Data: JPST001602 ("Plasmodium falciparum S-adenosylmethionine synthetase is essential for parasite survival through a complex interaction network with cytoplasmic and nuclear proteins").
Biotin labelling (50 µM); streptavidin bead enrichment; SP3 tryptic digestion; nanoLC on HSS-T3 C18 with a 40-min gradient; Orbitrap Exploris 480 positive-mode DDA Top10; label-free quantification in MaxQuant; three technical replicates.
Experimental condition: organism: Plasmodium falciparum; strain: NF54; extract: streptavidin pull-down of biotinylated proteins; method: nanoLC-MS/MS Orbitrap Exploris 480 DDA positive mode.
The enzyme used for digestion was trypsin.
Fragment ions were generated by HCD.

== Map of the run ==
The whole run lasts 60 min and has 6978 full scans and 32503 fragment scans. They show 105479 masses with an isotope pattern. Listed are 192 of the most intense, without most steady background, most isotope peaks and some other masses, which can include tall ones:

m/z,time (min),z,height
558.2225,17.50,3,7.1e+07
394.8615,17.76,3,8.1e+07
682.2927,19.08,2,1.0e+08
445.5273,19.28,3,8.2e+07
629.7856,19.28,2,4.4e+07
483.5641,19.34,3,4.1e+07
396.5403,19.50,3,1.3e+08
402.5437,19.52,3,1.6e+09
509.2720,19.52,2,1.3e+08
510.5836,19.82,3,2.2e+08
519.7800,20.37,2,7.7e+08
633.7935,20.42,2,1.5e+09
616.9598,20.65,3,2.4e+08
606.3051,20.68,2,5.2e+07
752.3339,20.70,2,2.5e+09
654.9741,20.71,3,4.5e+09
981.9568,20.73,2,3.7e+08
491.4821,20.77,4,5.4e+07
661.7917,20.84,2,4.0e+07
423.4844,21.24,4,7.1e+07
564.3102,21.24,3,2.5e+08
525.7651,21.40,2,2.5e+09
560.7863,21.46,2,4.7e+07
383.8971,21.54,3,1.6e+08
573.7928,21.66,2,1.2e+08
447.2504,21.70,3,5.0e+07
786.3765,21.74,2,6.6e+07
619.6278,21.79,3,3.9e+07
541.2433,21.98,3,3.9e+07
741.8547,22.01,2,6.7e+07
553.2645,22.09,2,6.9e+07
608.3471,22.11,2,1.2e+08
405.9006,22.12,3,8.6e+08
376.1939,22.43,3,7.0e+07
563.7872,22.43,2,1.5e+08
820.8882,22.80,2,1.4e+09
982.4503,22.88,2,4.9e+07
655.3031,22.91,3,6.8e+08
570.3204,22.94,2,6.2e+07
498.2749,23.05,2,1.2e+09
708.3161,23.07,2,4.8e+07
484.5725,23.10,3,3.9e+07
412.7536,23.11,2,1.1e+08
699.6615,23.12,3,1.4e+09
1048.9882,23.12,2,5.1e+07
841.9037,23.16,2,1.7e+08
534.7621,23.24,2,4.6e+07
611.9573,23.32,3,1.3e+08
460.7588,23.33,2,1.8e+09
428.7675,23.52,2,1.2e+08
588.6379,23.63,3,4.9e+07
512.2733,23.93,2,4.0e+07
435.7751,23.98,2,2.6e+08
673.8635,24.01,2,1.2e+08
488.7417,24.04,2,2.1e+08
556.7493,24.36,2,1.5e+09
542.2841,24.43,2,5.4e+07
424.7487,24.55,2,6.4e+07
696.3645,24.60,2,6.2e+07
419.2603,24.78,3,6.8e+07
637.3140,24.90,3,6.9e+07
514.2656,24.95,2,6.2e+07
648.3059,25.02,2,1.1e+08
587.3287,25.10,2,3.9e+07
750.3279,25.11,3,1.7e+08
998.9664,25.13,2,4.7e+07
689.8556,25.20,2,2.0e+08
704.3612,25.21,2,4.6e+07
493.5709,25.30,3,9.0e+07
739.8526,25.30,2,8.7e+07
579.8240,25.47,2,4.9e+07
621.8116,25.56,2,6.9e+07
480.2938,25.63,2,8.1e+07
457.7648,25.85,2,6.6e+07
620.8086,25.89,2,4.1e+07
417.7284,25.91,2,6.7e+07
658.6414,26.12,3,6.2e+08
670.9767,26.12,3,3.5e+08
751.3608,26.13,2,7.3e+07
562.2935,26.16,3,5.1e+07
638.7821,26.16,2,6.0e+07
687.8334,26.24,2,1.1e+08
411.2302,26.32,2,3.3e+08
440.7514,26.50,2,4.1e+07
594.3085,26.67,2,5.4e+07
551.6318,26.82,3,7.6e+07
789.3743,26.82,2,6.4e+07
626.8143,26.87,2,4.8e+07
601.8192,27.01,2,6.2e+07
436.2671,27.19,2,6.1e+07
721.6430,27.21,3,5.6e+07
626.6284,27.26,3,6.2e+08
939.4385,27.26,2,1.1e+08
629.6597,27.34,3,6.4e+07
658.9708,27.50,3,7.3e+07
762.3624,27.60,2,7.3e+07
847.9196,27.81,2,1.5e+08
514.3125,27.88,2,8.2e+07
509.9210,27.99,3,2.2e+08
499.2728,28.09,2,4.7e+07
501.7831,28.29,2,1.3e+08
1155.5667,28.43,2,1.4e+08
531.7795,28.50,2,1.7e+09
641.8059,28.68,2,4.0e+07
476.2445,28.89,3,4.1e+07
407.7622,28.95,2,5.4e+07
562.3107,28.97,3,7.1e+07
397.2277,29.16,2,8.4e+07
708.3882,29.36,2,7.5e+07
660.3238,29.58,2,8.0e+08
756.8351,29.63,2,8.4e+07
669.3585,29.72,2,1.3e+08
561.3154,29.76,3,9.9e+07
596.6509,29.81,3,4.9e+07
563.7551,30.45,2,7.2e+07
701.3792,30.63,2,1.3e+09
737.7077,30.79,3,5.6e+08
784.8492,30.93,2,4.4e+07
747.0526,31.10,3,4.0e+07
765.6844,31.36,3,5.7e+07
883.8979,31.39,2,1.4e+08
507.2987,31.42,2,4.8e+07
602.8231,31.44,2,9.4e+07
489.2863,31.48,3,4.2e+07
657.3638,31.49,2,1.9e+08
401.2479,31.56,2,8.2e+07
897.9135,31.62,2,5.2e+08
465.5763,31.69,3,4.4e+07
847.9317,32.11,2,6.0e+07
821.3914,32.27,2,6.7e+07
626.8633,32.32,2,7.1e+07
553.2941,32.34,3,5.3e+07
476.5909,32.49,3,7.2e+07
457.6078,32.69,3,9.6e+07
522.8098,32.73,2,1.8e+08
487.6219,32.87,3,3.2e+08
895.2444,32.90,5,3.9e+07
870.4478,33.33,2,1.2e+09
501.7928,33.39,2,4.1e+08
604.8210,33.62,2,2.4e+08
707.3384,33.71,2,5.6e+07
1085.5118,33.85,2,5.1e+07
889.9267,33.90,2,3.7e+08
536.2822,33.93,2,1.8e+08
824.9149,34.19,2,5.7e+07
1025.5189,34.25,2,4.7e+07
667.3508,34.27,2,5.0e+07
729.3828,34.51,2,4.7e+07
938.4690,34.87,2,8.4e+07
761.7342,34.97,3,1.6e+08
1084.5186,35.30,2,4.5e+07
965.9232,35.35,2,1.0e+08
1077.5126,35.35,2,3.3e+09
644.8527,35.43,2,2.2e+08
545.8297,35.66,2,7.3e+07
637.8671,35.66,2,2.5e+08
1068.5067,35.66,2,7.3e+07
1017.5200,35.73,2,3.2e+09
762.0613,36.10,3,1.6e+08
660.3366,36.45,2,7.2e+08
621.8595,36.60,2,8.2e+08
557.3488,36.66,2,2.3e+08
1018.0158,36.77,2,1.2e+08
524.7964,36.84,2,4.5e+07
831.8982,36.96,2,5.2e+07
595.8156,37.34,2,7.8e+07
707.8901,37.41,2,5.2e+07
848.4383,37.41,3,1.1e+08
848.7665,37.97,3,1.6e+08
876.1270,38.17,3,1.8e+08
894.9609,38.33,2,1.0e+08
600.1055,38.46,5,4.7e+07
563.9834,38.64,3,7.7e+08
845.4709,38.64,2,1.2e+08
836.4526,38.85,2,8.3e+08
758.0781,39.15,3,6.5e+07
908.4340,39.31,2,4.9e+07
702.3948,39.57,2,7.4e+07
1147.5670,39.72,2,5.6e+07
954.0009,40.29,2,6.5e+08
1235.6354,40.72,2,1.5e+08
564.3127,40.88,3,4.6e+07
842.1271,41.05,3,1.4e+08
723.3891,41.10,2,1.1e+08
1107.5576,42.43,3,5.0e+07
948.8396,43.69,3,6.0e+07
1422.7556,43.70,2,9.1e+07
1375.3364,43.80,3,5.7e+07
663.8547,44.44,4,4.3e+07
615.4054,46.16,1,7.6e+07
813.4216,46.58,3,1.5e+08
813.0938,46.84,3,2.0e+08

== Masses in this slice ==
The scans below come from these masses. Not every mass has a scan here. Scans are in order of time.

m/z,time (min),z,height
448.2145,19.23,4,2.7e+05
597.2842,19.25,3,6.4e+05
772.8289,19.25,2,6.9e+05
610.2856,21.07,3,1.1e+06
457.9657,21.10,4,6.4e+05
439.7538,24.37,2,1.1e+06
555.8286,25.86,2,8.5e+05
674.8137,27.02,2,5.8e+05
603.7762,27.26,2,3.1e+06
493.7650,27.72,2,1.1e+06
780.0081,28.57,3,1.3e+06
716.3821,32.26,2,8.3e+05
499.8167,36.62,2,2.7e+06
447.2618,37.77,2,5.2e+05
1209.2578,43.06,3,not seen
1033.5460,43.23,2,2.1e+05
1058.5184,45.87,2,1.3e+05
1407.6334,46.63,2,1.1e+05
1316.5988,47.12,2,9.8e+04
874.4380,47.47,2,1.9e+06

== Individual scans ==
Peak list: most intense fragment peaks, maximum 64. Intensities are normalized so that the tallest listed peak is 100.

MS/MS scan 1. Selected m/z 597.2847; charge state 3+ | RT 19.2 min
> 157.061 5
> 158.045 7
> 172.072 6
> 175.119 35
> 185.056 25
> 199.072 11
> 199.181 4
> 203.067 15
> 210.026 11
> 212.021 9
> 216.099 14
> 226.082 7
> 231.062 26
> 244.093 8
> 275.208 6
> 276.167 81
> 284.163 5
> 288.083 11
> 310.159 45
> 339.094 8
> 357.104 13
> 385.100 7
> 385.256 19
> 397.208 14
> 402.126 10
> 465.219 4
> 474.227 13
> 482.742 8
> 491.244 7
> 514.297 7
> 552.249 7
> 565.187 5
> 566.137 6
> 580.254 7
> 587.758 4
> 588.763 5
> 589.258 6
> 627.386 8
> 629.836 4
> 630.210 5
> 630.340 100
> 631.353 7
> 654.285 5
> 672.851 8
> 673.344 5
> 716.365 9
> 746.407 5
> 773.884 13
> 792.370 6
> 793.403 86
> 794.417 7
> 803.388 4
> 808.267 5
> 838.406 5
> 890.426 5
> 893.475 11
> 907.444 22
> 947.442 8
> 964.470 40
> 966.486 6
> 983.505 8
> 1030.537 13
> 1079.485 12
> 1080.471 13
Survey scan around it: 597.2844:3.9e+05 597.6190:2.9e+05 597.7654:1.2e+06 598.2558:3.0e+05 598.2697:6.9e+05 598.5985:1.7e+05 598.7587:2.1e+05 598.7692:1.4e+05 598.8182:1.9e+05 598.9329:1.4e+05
First choice: NEDSSNIHFDENIKK
Estimated probability: 0.90
Competing matches: -
Assigned peaks:
216.099  a2
1030.537  y8
773.884  y13^2
893.475  y7
716.365  y12^2
672.851  y11^2
244.093  b2
226.082  b2-H2O
275.208  y2
838.406  y14^2
746.407  y6

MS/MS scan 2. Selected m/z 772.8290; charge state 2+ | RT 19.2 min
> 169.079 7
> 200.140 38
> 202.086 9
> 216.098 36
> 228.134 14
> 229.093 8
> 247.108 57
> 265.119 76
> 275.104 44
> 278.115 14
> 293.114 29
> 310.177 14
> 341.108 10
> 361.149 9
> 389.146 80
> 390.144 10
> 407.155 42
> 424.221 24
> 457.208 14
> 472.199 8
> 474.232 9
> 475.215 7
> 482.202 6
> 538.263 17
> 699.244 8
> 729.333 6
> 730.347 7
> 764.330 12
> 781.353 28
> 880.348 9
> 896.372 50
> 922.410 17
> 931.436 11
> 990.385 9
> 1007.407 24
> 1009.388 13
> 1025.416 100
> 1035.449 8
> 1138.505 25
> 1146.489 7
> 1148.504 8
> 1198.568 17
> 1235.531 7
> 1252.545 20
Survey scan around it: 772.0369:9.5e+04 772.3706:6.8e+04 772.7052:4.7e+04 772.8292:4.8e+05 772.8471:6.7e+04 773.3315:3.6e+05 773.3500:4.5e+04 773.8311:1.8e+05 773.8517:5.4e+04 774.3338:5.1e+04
First choice: EYNIEDNENNYK
Estimated probability: 0.99
Competing matches: -
Assigned peaks:
1025.416  y8
389.146  b3-H2O
265.119  a2
896.372  y7
275.104  b2-H2O
407.155  b3
200.140  internal-NI-CO
293.114  b2
781.353  y6
1138.505  y9
424.221  y3
1007.407  b8
1252.545  y10
538.263  y4
228.134  internal-NI
310.177  y2
278.115  internal-YN
764.330  p-NH3^2
990.385  b8-NH3
229.093  internal-NN
1235.531  y10-NH3

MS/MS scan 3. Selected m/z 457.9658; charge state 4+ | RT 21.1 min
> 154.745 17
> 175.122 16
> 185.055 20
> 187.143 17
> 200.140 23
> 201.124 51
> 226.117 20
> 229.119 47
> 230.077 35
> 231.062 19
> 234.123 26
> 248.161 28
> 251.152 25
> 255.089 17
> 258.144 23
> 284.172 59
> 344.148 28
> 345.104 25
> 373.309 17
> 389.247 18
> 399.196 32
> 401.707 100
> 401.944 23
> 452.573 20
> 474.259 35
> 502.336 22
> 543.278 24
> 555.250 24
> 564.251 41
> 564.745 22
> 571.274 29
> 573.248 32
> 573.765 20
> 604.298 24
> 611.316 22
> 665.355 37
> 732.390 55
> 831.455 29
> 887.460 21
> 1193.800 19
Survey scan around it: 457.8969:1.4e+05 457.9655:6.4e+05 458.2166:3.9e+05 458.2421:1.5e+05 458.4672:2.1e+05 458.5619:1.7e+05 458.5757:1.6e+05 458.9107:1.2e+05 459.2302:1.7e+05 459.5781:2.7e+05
First choice: IDDNIIENDEMKDHK
Estimated probability: 0.90
Competing matches: -
Assigned peaks:
284.172  y2
201.124  a2
229.119  b2
564.251  y9-H2O^2
573.248  y9^2
399.196  y3
571.274  b5
344.148  b3
345.104  internal-DDN
543.278  a5

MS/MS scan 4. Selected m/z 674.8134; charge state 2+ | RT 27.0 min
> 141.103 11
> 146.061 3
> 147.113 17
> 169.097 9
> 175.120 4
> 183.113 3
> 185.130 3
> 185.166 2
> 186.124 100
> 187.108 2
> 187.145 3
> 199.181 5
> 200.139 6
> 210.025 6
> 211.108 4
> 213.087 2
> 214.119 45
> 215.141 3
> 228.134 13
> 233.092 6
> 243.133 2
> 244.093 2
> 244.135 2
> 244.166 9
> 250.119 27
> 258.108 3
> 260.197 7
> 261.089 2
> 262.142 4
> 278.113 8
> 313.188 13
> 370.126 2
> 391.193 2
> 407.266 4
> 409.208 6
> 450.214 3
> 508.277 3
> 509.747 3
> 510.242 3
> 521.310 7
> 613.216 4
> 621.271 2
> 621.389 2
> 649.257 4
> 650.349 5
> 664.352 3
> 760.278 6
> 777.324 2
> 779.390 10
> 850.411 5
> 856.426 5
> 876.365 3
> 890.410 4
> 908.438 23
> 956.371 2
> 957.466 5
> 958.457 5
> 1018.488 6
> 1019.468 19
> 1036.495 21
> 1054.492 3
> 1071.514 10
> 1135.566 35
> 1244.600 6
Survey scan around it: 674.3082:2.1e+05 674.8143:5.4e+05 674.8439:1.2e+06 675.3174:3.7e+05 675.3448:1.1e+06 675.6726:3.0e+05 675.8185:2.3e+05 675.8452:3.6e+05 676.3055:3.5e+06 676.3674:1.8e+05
First choice: NYNTSNFVFDK
Estimated probability: 0.99
Competing matches: -
Assigned peaks:
250.119  a2
147.113  y1
1071.514  y9
278.113  b2
409.208  y3
856.426  y7
957.466  y8
262.142  y2
1054.492  y9-NH3
508.277  y4
391.193  y3-H2O
261.089  b2-NH3

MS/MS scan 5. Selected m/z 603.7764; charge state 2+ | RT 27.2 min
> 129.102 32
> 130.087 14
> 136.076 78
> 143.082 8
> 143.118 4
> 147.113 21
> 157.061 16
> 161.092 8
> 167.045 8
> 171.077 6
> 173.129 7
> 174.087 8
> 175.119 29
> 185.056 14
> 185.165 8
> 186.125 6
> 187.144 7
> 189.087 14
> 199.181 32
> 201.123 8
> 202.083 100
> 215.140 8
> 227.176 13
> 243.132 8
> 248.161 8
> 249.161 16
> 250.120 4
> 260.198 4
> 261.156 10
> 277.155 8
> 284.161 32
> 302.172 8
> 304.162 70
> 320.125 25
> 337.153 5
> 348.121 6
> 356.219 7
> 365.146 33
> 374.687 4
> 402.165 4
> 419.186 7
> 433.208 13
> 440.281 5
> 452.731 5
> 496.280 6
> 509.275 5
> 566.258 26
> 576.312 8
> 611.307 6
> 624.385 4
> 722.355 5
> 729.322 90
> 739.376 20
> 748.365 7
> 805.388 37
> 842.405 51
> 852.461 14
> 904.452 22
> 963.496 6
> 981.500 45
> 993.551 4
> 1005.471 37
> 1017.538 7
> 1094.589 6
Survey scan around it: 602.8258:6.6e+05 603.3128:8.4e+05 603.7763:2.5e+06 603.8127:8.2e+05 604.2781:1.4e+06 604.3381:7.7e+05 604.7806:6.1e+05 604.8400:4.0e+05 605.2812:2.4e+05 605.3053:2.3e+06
First choice: SNYLYFDER
Estimated probability: 0.99
Competing matches: -
Assigned peaks:
202.083  b2
729.322  y5
136.076  Y immonium
304.162  y2
842.405  y6
1005.471  y7
365.146  b3
175.119  y1
566.258  y4
249.161  internal-YL-CO
185.056  b2-NH3
174.087  a2
277.155  internal-YL
419.186  y3
348.121  b3-NH3
337.153  a3
402.165  y3-NH3
Probable co-eluting peptide: STLVGHDTFTK [z=2] - y1 147.113, b2 189.087, y2 248.161, b3 302.172, y4 496.280, y5 611.307, y6 748.365, y7 805.388, y8 904.452, y9 1017.538

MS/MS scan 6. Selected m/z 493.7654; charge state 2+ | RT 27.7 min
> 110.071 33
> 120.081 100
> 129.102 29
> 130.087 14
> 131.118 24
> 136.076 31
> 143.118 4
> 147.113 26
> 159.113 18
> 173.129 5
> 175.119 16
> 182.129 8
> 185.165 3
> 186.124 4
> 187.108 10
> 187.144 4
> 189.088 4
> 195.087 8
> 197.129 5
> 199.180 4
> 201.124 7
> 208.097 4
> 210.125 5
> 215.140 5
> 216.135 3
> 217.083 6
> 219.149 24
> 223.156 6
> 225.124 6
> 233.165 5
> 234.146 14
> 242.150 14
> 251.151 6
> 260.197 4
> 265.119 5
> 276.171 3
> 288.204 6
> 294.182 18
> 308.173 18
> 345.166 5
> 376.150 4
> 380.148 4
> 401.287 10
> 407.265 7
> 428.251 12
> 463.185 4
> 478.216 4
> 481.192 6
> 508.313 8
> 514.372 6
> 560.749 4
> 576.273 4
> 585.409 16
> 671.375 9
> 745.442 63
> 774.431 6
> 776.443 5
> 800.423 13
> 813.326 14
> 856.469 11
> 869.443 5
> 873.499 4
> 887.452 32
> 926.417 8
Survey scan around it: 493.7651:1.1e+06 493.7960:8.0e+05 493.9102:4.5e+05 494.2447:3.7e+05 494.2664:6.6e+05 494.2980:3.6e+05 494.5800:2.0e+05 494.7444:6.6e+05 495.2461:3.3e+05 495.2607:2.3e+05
First choice: VSEYTLFK
Estimated probability: 0.99
Competing matches: -
Assigned peaks:
120.081  F immonium
887.452  y7
136.076  Y immonium
129.102  y1-H2O
147.113  y1
159.113  a2
294.182  y2
130.087  y1-NH3
800.423  y6
187.108  b2
671.375  y5
508.313  y4
407.265  y3
481.192  internal-SEYT
869.443  y7-H2O
380.148  internal-SEY
276.171  y2-H2O
Probable co-eluting peptide: LQC[Carbamidomethyl]AILIR [z=2] - y1 175.119, b2 242.150, y2 288.204, y3 401.287, y4 514.372, y5 585.409, y6 745.442, y7 873.499

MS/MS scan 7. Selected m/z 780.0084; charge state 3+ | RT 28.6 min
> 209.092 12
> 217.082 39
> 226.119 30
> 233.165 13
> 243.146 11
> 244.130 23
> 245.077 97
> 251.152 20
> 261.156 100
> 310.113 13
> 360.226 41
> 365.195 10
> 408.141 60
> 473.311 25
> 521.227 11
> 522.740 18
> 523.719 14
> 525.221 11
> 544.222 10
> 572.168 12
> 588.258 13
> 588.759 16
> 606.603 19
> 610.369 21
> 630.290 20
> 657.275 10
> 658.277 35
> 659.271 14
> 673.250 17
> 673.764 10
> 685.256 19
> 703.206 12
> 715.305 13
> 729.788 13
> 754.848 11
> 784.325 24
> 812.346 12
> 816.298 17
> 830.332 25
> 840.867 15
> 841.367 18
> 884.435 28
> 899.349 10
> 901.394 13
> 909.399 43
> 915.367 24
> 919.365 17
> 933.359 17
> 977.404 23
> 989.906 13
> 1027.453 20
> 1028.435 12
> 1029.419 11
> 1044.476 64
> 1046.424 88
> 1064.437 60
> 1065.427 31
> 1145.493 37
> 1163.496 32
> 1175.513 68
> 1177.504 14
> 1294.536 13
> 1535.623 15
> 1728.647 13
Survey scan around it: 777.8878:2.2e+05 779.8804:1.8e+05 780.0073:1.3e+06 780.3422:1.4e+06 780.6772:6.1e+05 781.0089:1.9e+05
First choice: DEYLHGDFSVMC[Carbamidomethyl]C[Carbamidomethyl]NHLVNK
Estimated probability: 0.99
Competing matches: -
Assigned peaks:
261.156  y2
245.077  b2
1046.424  b9-H2O
1175.513  y9
1044.476  y8
408.141  b3
1064.437  b9
909.399  y15^2
360.226  y3
217.082  a2
1145.493  b10-H2O
658.277  b5
1163.496  b10
884.435  y7
830.332  b7
473.311  y4
977.404  b8
244.130  y2-NH3
610.369  y5
1027.453  y8-NH3
251.152  internal-LH
630.290  a5
522.740  y8^2
841.367  y14^2 M+1
933.359  b15^2
588.759  y9^2 M+1
840.867  y14^2
523.719  b9-H2O^2
310.113  internal-HGD
715.305  b6
588.258  y9^2
1294.536  b11
1728.647  b14
989.906  b16^2
812.346  y13^2
572.168  internal-C[Carbamidomethyl]C[Carbamidomethyl]NH
754.848  y12^2
525.221  internal-C[Carbamidomethyl]NHL
521.227  b4
243.146  y2-H2O
365.195  internal-NHL

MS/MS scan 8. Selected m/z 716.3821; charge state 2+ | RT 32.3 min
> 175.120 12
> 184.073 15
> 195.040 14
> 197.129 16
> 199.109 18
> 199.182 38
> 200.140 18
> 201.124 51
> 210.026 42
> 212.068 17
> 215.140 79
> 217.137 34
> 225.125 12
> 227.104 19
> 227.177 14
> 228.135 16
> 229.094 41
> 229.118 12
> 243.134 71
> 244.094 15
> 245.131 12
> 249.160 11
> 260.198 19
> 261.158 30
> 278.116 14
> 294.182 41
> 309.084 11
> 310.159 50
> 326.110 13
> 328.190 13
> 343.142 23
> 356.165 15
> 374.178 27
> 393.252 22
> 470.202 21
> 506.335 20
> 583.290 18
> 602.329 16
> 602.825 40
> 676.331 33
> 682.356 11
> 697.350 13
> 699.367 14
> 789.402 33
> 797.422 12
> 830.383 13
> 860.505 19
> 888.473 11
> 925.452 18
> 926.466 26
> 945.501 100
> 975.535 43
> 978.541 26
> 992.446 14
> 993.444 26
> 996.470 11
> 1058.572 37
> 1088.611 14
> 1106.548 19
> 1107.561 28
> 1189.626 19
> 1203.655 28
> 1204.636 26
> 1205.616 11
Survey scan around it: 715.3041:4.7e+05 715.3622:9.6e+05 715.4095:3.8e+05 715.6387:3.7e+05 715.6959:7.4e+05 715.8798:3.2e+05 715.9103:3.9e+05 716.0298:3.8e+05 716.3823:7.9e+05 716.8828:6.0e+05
First choice: EIMIGVLNSDVNK
Estimated probability: 0.99
Competing matches: -
Assigned peaks:
945.501  y9
215.140  a2
243.134  b2
1058.572  y10
676.331  y6
789.402  y7
261.158  y2
374.178  b3
1189.626  y11
356.165  b3-H2O
225.125  b2-H2O
888.473  y8

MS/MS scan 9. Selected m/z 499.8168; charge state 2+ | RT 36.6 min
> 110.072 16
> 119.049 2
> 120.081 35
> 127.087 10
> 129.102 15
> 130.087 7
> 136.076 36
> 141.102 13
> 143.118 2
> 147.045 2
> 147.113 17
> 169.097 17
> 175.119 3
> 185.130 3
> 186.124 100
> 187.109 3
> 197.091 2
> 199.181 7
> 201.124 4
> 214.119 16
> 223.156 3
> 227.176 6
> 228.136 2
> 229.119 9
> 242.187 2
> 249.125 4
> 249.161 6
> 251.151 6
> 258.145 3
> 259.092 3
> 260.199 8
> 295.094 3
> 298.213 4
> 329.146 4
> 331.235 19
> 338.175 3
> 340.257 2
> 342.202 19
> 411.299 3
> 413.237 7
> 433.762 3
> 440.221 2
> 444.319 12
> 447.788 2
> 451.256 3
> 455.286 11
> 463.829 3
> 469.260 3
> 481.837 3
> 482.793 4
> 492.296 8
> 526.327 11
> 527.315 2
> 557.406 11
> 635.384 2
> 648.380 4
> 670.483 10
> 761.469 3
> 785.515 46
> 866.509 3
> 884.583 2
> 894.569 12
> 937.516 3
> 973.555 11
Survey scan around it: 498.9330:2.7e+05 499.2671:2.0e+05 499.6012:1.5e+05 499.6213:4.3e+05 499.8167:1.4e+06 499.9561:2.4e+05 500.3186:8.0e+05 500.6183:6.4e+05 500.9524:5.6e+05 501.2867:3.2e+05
First choice: NVDLLIALK
Estimated probability: 0.99
Competing matches: -
Assigned peaks:
186.124  a2
785.515  y7
331.235  y3
342.202  internal-DLL
147.113  y1
214.119  b2
129.102  y1-H2O
444.319  y4
557.406  y5
455.286  internal-DLLI
670.483  y6
229.119  internal-DL
260.199  y2
199.181  internal-LL-CO
130.087  y1-NH3
227.176  internal-LL
201.124  internal-DL-CO
329.146  b3
298.213  internal-LIA
411.299  internal-LLIA
185.130  internal-IA
197.091  b2-NH3
884.583  y8
242.187  y2-H2O
Probable co-eluting peptide: LYLHPDIGVGFLR [z=3] - y1 175.119, y4 492.296, y6 648.380, y7 761.469, y9 973.555

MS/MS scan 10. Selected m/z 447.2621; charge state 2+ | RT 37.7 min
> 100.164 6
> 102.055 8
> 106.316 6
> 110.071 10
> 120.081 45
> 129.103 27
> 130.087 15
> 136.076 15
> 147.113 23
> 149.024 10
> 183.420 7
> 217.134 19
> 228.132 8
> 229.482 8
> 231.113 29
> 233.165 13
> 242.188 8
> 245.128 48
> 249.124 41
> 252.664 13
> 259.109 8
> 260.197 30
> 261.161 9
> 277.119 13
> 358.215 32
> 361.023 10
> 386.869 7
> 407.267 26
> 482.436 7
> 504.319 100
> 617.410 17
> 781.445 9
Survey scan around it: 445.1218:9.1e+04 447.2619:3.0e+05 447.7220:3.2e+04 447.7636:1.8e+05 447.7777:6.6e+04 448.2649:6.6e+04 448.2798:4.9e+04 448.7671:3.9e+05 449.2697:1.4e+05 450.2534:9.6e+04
First choice: EFLPFLK
Estimated probability: 0.99
Competing matches: -
Assigned peaks:
504.319  y4
245.128  internal-PF
120.081  F immonium
249.124  a2
358.215  internal-FLP
260.197  y2
129.103  y1-H2O
407.267  y3
147.113  y1
217.134  internal-PF-CO
617.410  y5
130.087  y1-NH3
277.119  b2
252.664  y4^2
233.165  internal-FL-CO
261.161  internal-FL
242.188  y2-H2O
102.055  a1
259.109  b2-H2O

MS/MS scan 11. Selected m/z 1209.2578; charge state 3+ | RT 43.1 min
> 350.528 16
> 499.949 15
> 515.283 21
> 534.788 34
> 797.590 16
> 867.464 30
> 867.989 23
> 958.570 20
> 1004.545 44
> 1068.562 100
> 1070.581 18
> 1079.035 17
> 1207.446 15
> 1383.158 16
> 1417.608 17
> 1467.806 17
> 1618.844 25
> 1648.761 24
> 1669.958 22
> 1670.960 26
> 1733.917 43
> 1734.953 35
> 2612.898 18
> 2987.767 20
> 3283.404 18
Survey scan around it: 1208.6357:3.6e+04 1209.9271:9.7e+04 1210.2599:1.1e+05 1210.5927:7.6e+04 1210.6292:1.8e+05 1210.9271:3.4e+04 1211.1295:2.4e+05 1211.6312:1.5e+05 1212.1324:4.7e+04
First choice: unknown

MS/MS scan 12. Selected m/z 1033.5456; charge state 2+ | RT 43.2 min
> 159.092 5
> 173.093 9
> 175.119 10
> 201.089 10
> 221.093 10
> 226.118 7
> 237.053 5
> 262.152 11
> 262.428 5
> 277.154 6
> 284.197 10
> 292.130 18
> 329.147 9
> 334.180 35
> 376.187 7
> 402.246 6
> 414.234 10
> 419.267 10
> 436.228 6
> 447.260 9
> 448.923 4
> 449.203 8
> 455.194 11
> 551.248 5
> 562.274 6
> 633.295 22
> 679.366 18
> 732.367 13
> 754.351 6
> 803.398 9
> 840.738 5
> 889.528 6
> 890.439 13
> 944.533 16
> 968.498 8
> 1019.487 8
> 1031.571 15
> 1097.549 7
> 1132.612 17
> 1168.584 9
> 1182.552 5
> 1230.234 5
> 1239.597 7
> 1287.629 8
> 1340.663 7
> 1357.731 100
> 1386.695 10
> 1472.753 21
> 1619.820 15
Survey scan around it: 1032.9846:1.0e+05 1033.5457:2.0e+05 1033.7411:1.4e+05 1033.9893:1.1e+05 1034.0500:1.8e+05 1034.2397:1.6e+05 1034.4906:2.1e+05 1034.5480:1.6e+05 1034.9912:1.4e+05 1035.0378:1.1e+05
First choice: YGILFDPQTSGGLMAIVQR
Estimated probability: 0.99
Competing matches: -
Assigned peaks:
1357.731  y13
334.180  b3
1472.753  y14
679.366  y13^2
1132.612  y11
944.533  y9
1031.571  y10
1619.820  y15
419.267  a4
175.119  y1
221.093  b2
284.197  internal-GIL
447.260  b4
226.118  internal-PQ
376.187  internal-LFD
402.246  y3

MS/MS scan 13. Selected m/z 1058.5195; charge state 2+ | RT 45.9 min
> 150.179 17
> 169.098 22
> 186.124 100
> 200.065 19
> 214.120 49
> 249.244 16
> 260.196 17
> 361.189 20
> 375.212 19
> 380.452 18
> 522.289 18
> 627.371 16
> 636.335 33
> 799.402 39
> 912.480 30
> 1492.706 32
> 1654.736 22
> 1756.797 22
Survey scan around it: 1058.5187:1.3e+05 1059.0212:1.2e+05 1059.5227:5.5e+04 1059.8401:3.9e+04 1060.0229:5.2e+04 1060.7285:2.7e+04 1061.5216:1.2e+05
First choice: NVFTYGNFFNIYNFDLK
Estimated probability: 0.90
Competing matches: -
Assigned peaks:
186.124  a2
214.120  b2
799.402  y6
636.335  y5
912.480  y7
361.189  b3
522.289  y4
260.196  y2

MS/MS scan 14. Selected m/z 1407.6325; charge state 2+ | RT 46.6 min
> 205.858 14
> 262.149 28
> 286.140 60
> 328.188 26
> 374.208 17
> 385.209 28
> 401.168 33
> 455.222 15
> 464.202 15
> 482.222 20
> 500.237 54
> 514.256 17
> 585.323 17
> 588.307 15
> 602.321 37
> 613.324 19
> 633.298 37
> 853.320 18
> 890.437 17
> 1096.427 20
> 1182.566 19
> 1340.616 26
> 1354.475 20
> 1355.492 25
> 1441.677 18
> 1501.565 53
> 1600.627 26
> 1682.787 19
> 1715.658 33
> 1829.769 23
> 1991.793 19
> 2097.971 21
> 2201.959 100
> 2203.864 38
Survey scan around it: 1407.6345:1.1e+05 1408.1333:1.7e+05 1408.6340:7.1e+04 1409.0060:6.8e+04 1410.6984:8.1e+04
First choice: GDLVDIPLYLDVFEENEEMEDDSK
Estimated probability: 0.99
Competing matches: -
Assigned peaks:
2201.959  y18
286.140  b3
500.237  b5
1501.565  y12
602.321  internal-PLYLD
1715.658  y14
385.209  b4
328.188  internal-DLV
1600.627  y13
1096.427  y9
482.222  b5-H2O
1354.475  y11
1991.793  y16
613.324  b6
853.320  y7
374.208  internal-PLY
585.323  a6
464.202  y4

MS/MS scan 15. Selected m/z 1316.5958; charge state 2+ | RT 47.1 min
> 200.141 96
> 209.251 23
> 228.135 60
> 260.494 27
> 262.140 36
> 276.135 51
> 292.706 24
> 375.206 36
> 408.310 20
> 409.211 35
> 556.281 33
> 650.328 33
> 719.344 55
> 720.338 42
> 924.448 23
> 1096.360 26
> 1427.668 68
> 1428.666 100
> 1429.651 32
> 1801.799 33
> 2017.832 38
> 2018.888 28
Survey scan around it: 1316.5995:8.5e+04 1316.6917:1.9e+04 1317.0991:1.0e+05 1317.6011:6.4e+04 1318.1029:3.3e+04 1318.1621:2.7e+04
First choice: NIFQLSEDEEPYDSFVYFFDK
Estimated probability: 0.90
Competing matches: -
Assigned peaks:
1428.666  y11 M+1
200.141  a2
1427.668  y11
228.135  b2
719.344  y5
276.135  internal-FQ
262.140  y2
375.206  b3
409.211  y3
556.281  y4

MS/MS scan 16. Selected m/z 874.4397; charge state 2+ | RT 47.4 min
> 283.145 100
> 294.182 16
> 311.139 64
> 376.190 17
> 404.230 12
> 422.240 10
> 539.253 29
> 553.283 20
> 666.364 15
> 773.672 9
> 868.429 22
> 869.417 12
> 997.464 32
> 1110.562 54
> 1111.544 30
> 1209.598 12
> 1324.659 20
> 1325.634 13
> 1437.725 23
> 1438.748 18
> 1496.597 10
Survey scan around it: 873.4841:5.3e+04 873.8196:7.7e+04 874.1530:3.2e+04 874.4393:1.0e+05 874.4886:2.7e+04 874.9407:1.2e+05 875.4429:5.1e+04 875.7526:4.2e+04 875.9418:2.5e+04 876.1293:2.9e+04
First choice: YFLDVLESDLMQFK
Estimated probability: 0.99
Competing matches: -
Assigned peaks:
283.145  a2
311.139  b2
1110.562  y9
997.464  y8
539.253  b4
1437.725  y12
868.429  y7
1324.659  y11
553.283  y4
376.190  internal-FLD
294.182  y2
666.364  y5
404.230  y3-H2O
1209.598  y10
422.240  y3

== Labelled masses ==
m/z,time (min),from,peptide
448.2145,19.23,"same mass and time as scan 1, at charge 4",NEDSSNIHFDENIKK
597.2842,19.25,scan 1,NEDSSNIHFDENIKK
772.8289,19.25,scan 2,EYNIEDNENNYK
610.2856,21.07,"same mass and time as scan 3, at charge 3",IDDNIIENDEMKDHK
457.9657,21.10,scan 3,IDDNIIENDEMKDHK
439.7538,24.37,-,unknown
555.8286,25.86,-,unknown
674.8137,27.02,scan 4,NYNTSNFVFDK
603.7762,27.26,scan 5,SNYLYFDER
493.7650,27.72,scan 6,VSEYTLFK
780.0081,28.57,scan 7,DEYLHGDFSVMC[Carbamidomethyl]C[Carbamidomethyl]NHLVNK
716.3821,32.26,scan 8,EIMIGVLNSDVNK
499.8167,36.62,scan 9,NVDLLIALK
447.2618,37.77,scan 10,EFLPFLK
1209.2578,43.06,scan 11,unknown
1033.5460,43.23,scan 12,YGILFDPQTSGGLMAIVQR
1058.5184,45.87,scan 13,NVFTYGNFFNIYNFDLK
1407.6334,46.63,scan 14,GDLVDIPLYLDVFEENEEMEDDSK
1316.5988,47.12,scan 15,NIFQLSEDEEPYDSFVYFFDK
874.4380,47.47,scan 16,YFLDVLESDLMQFK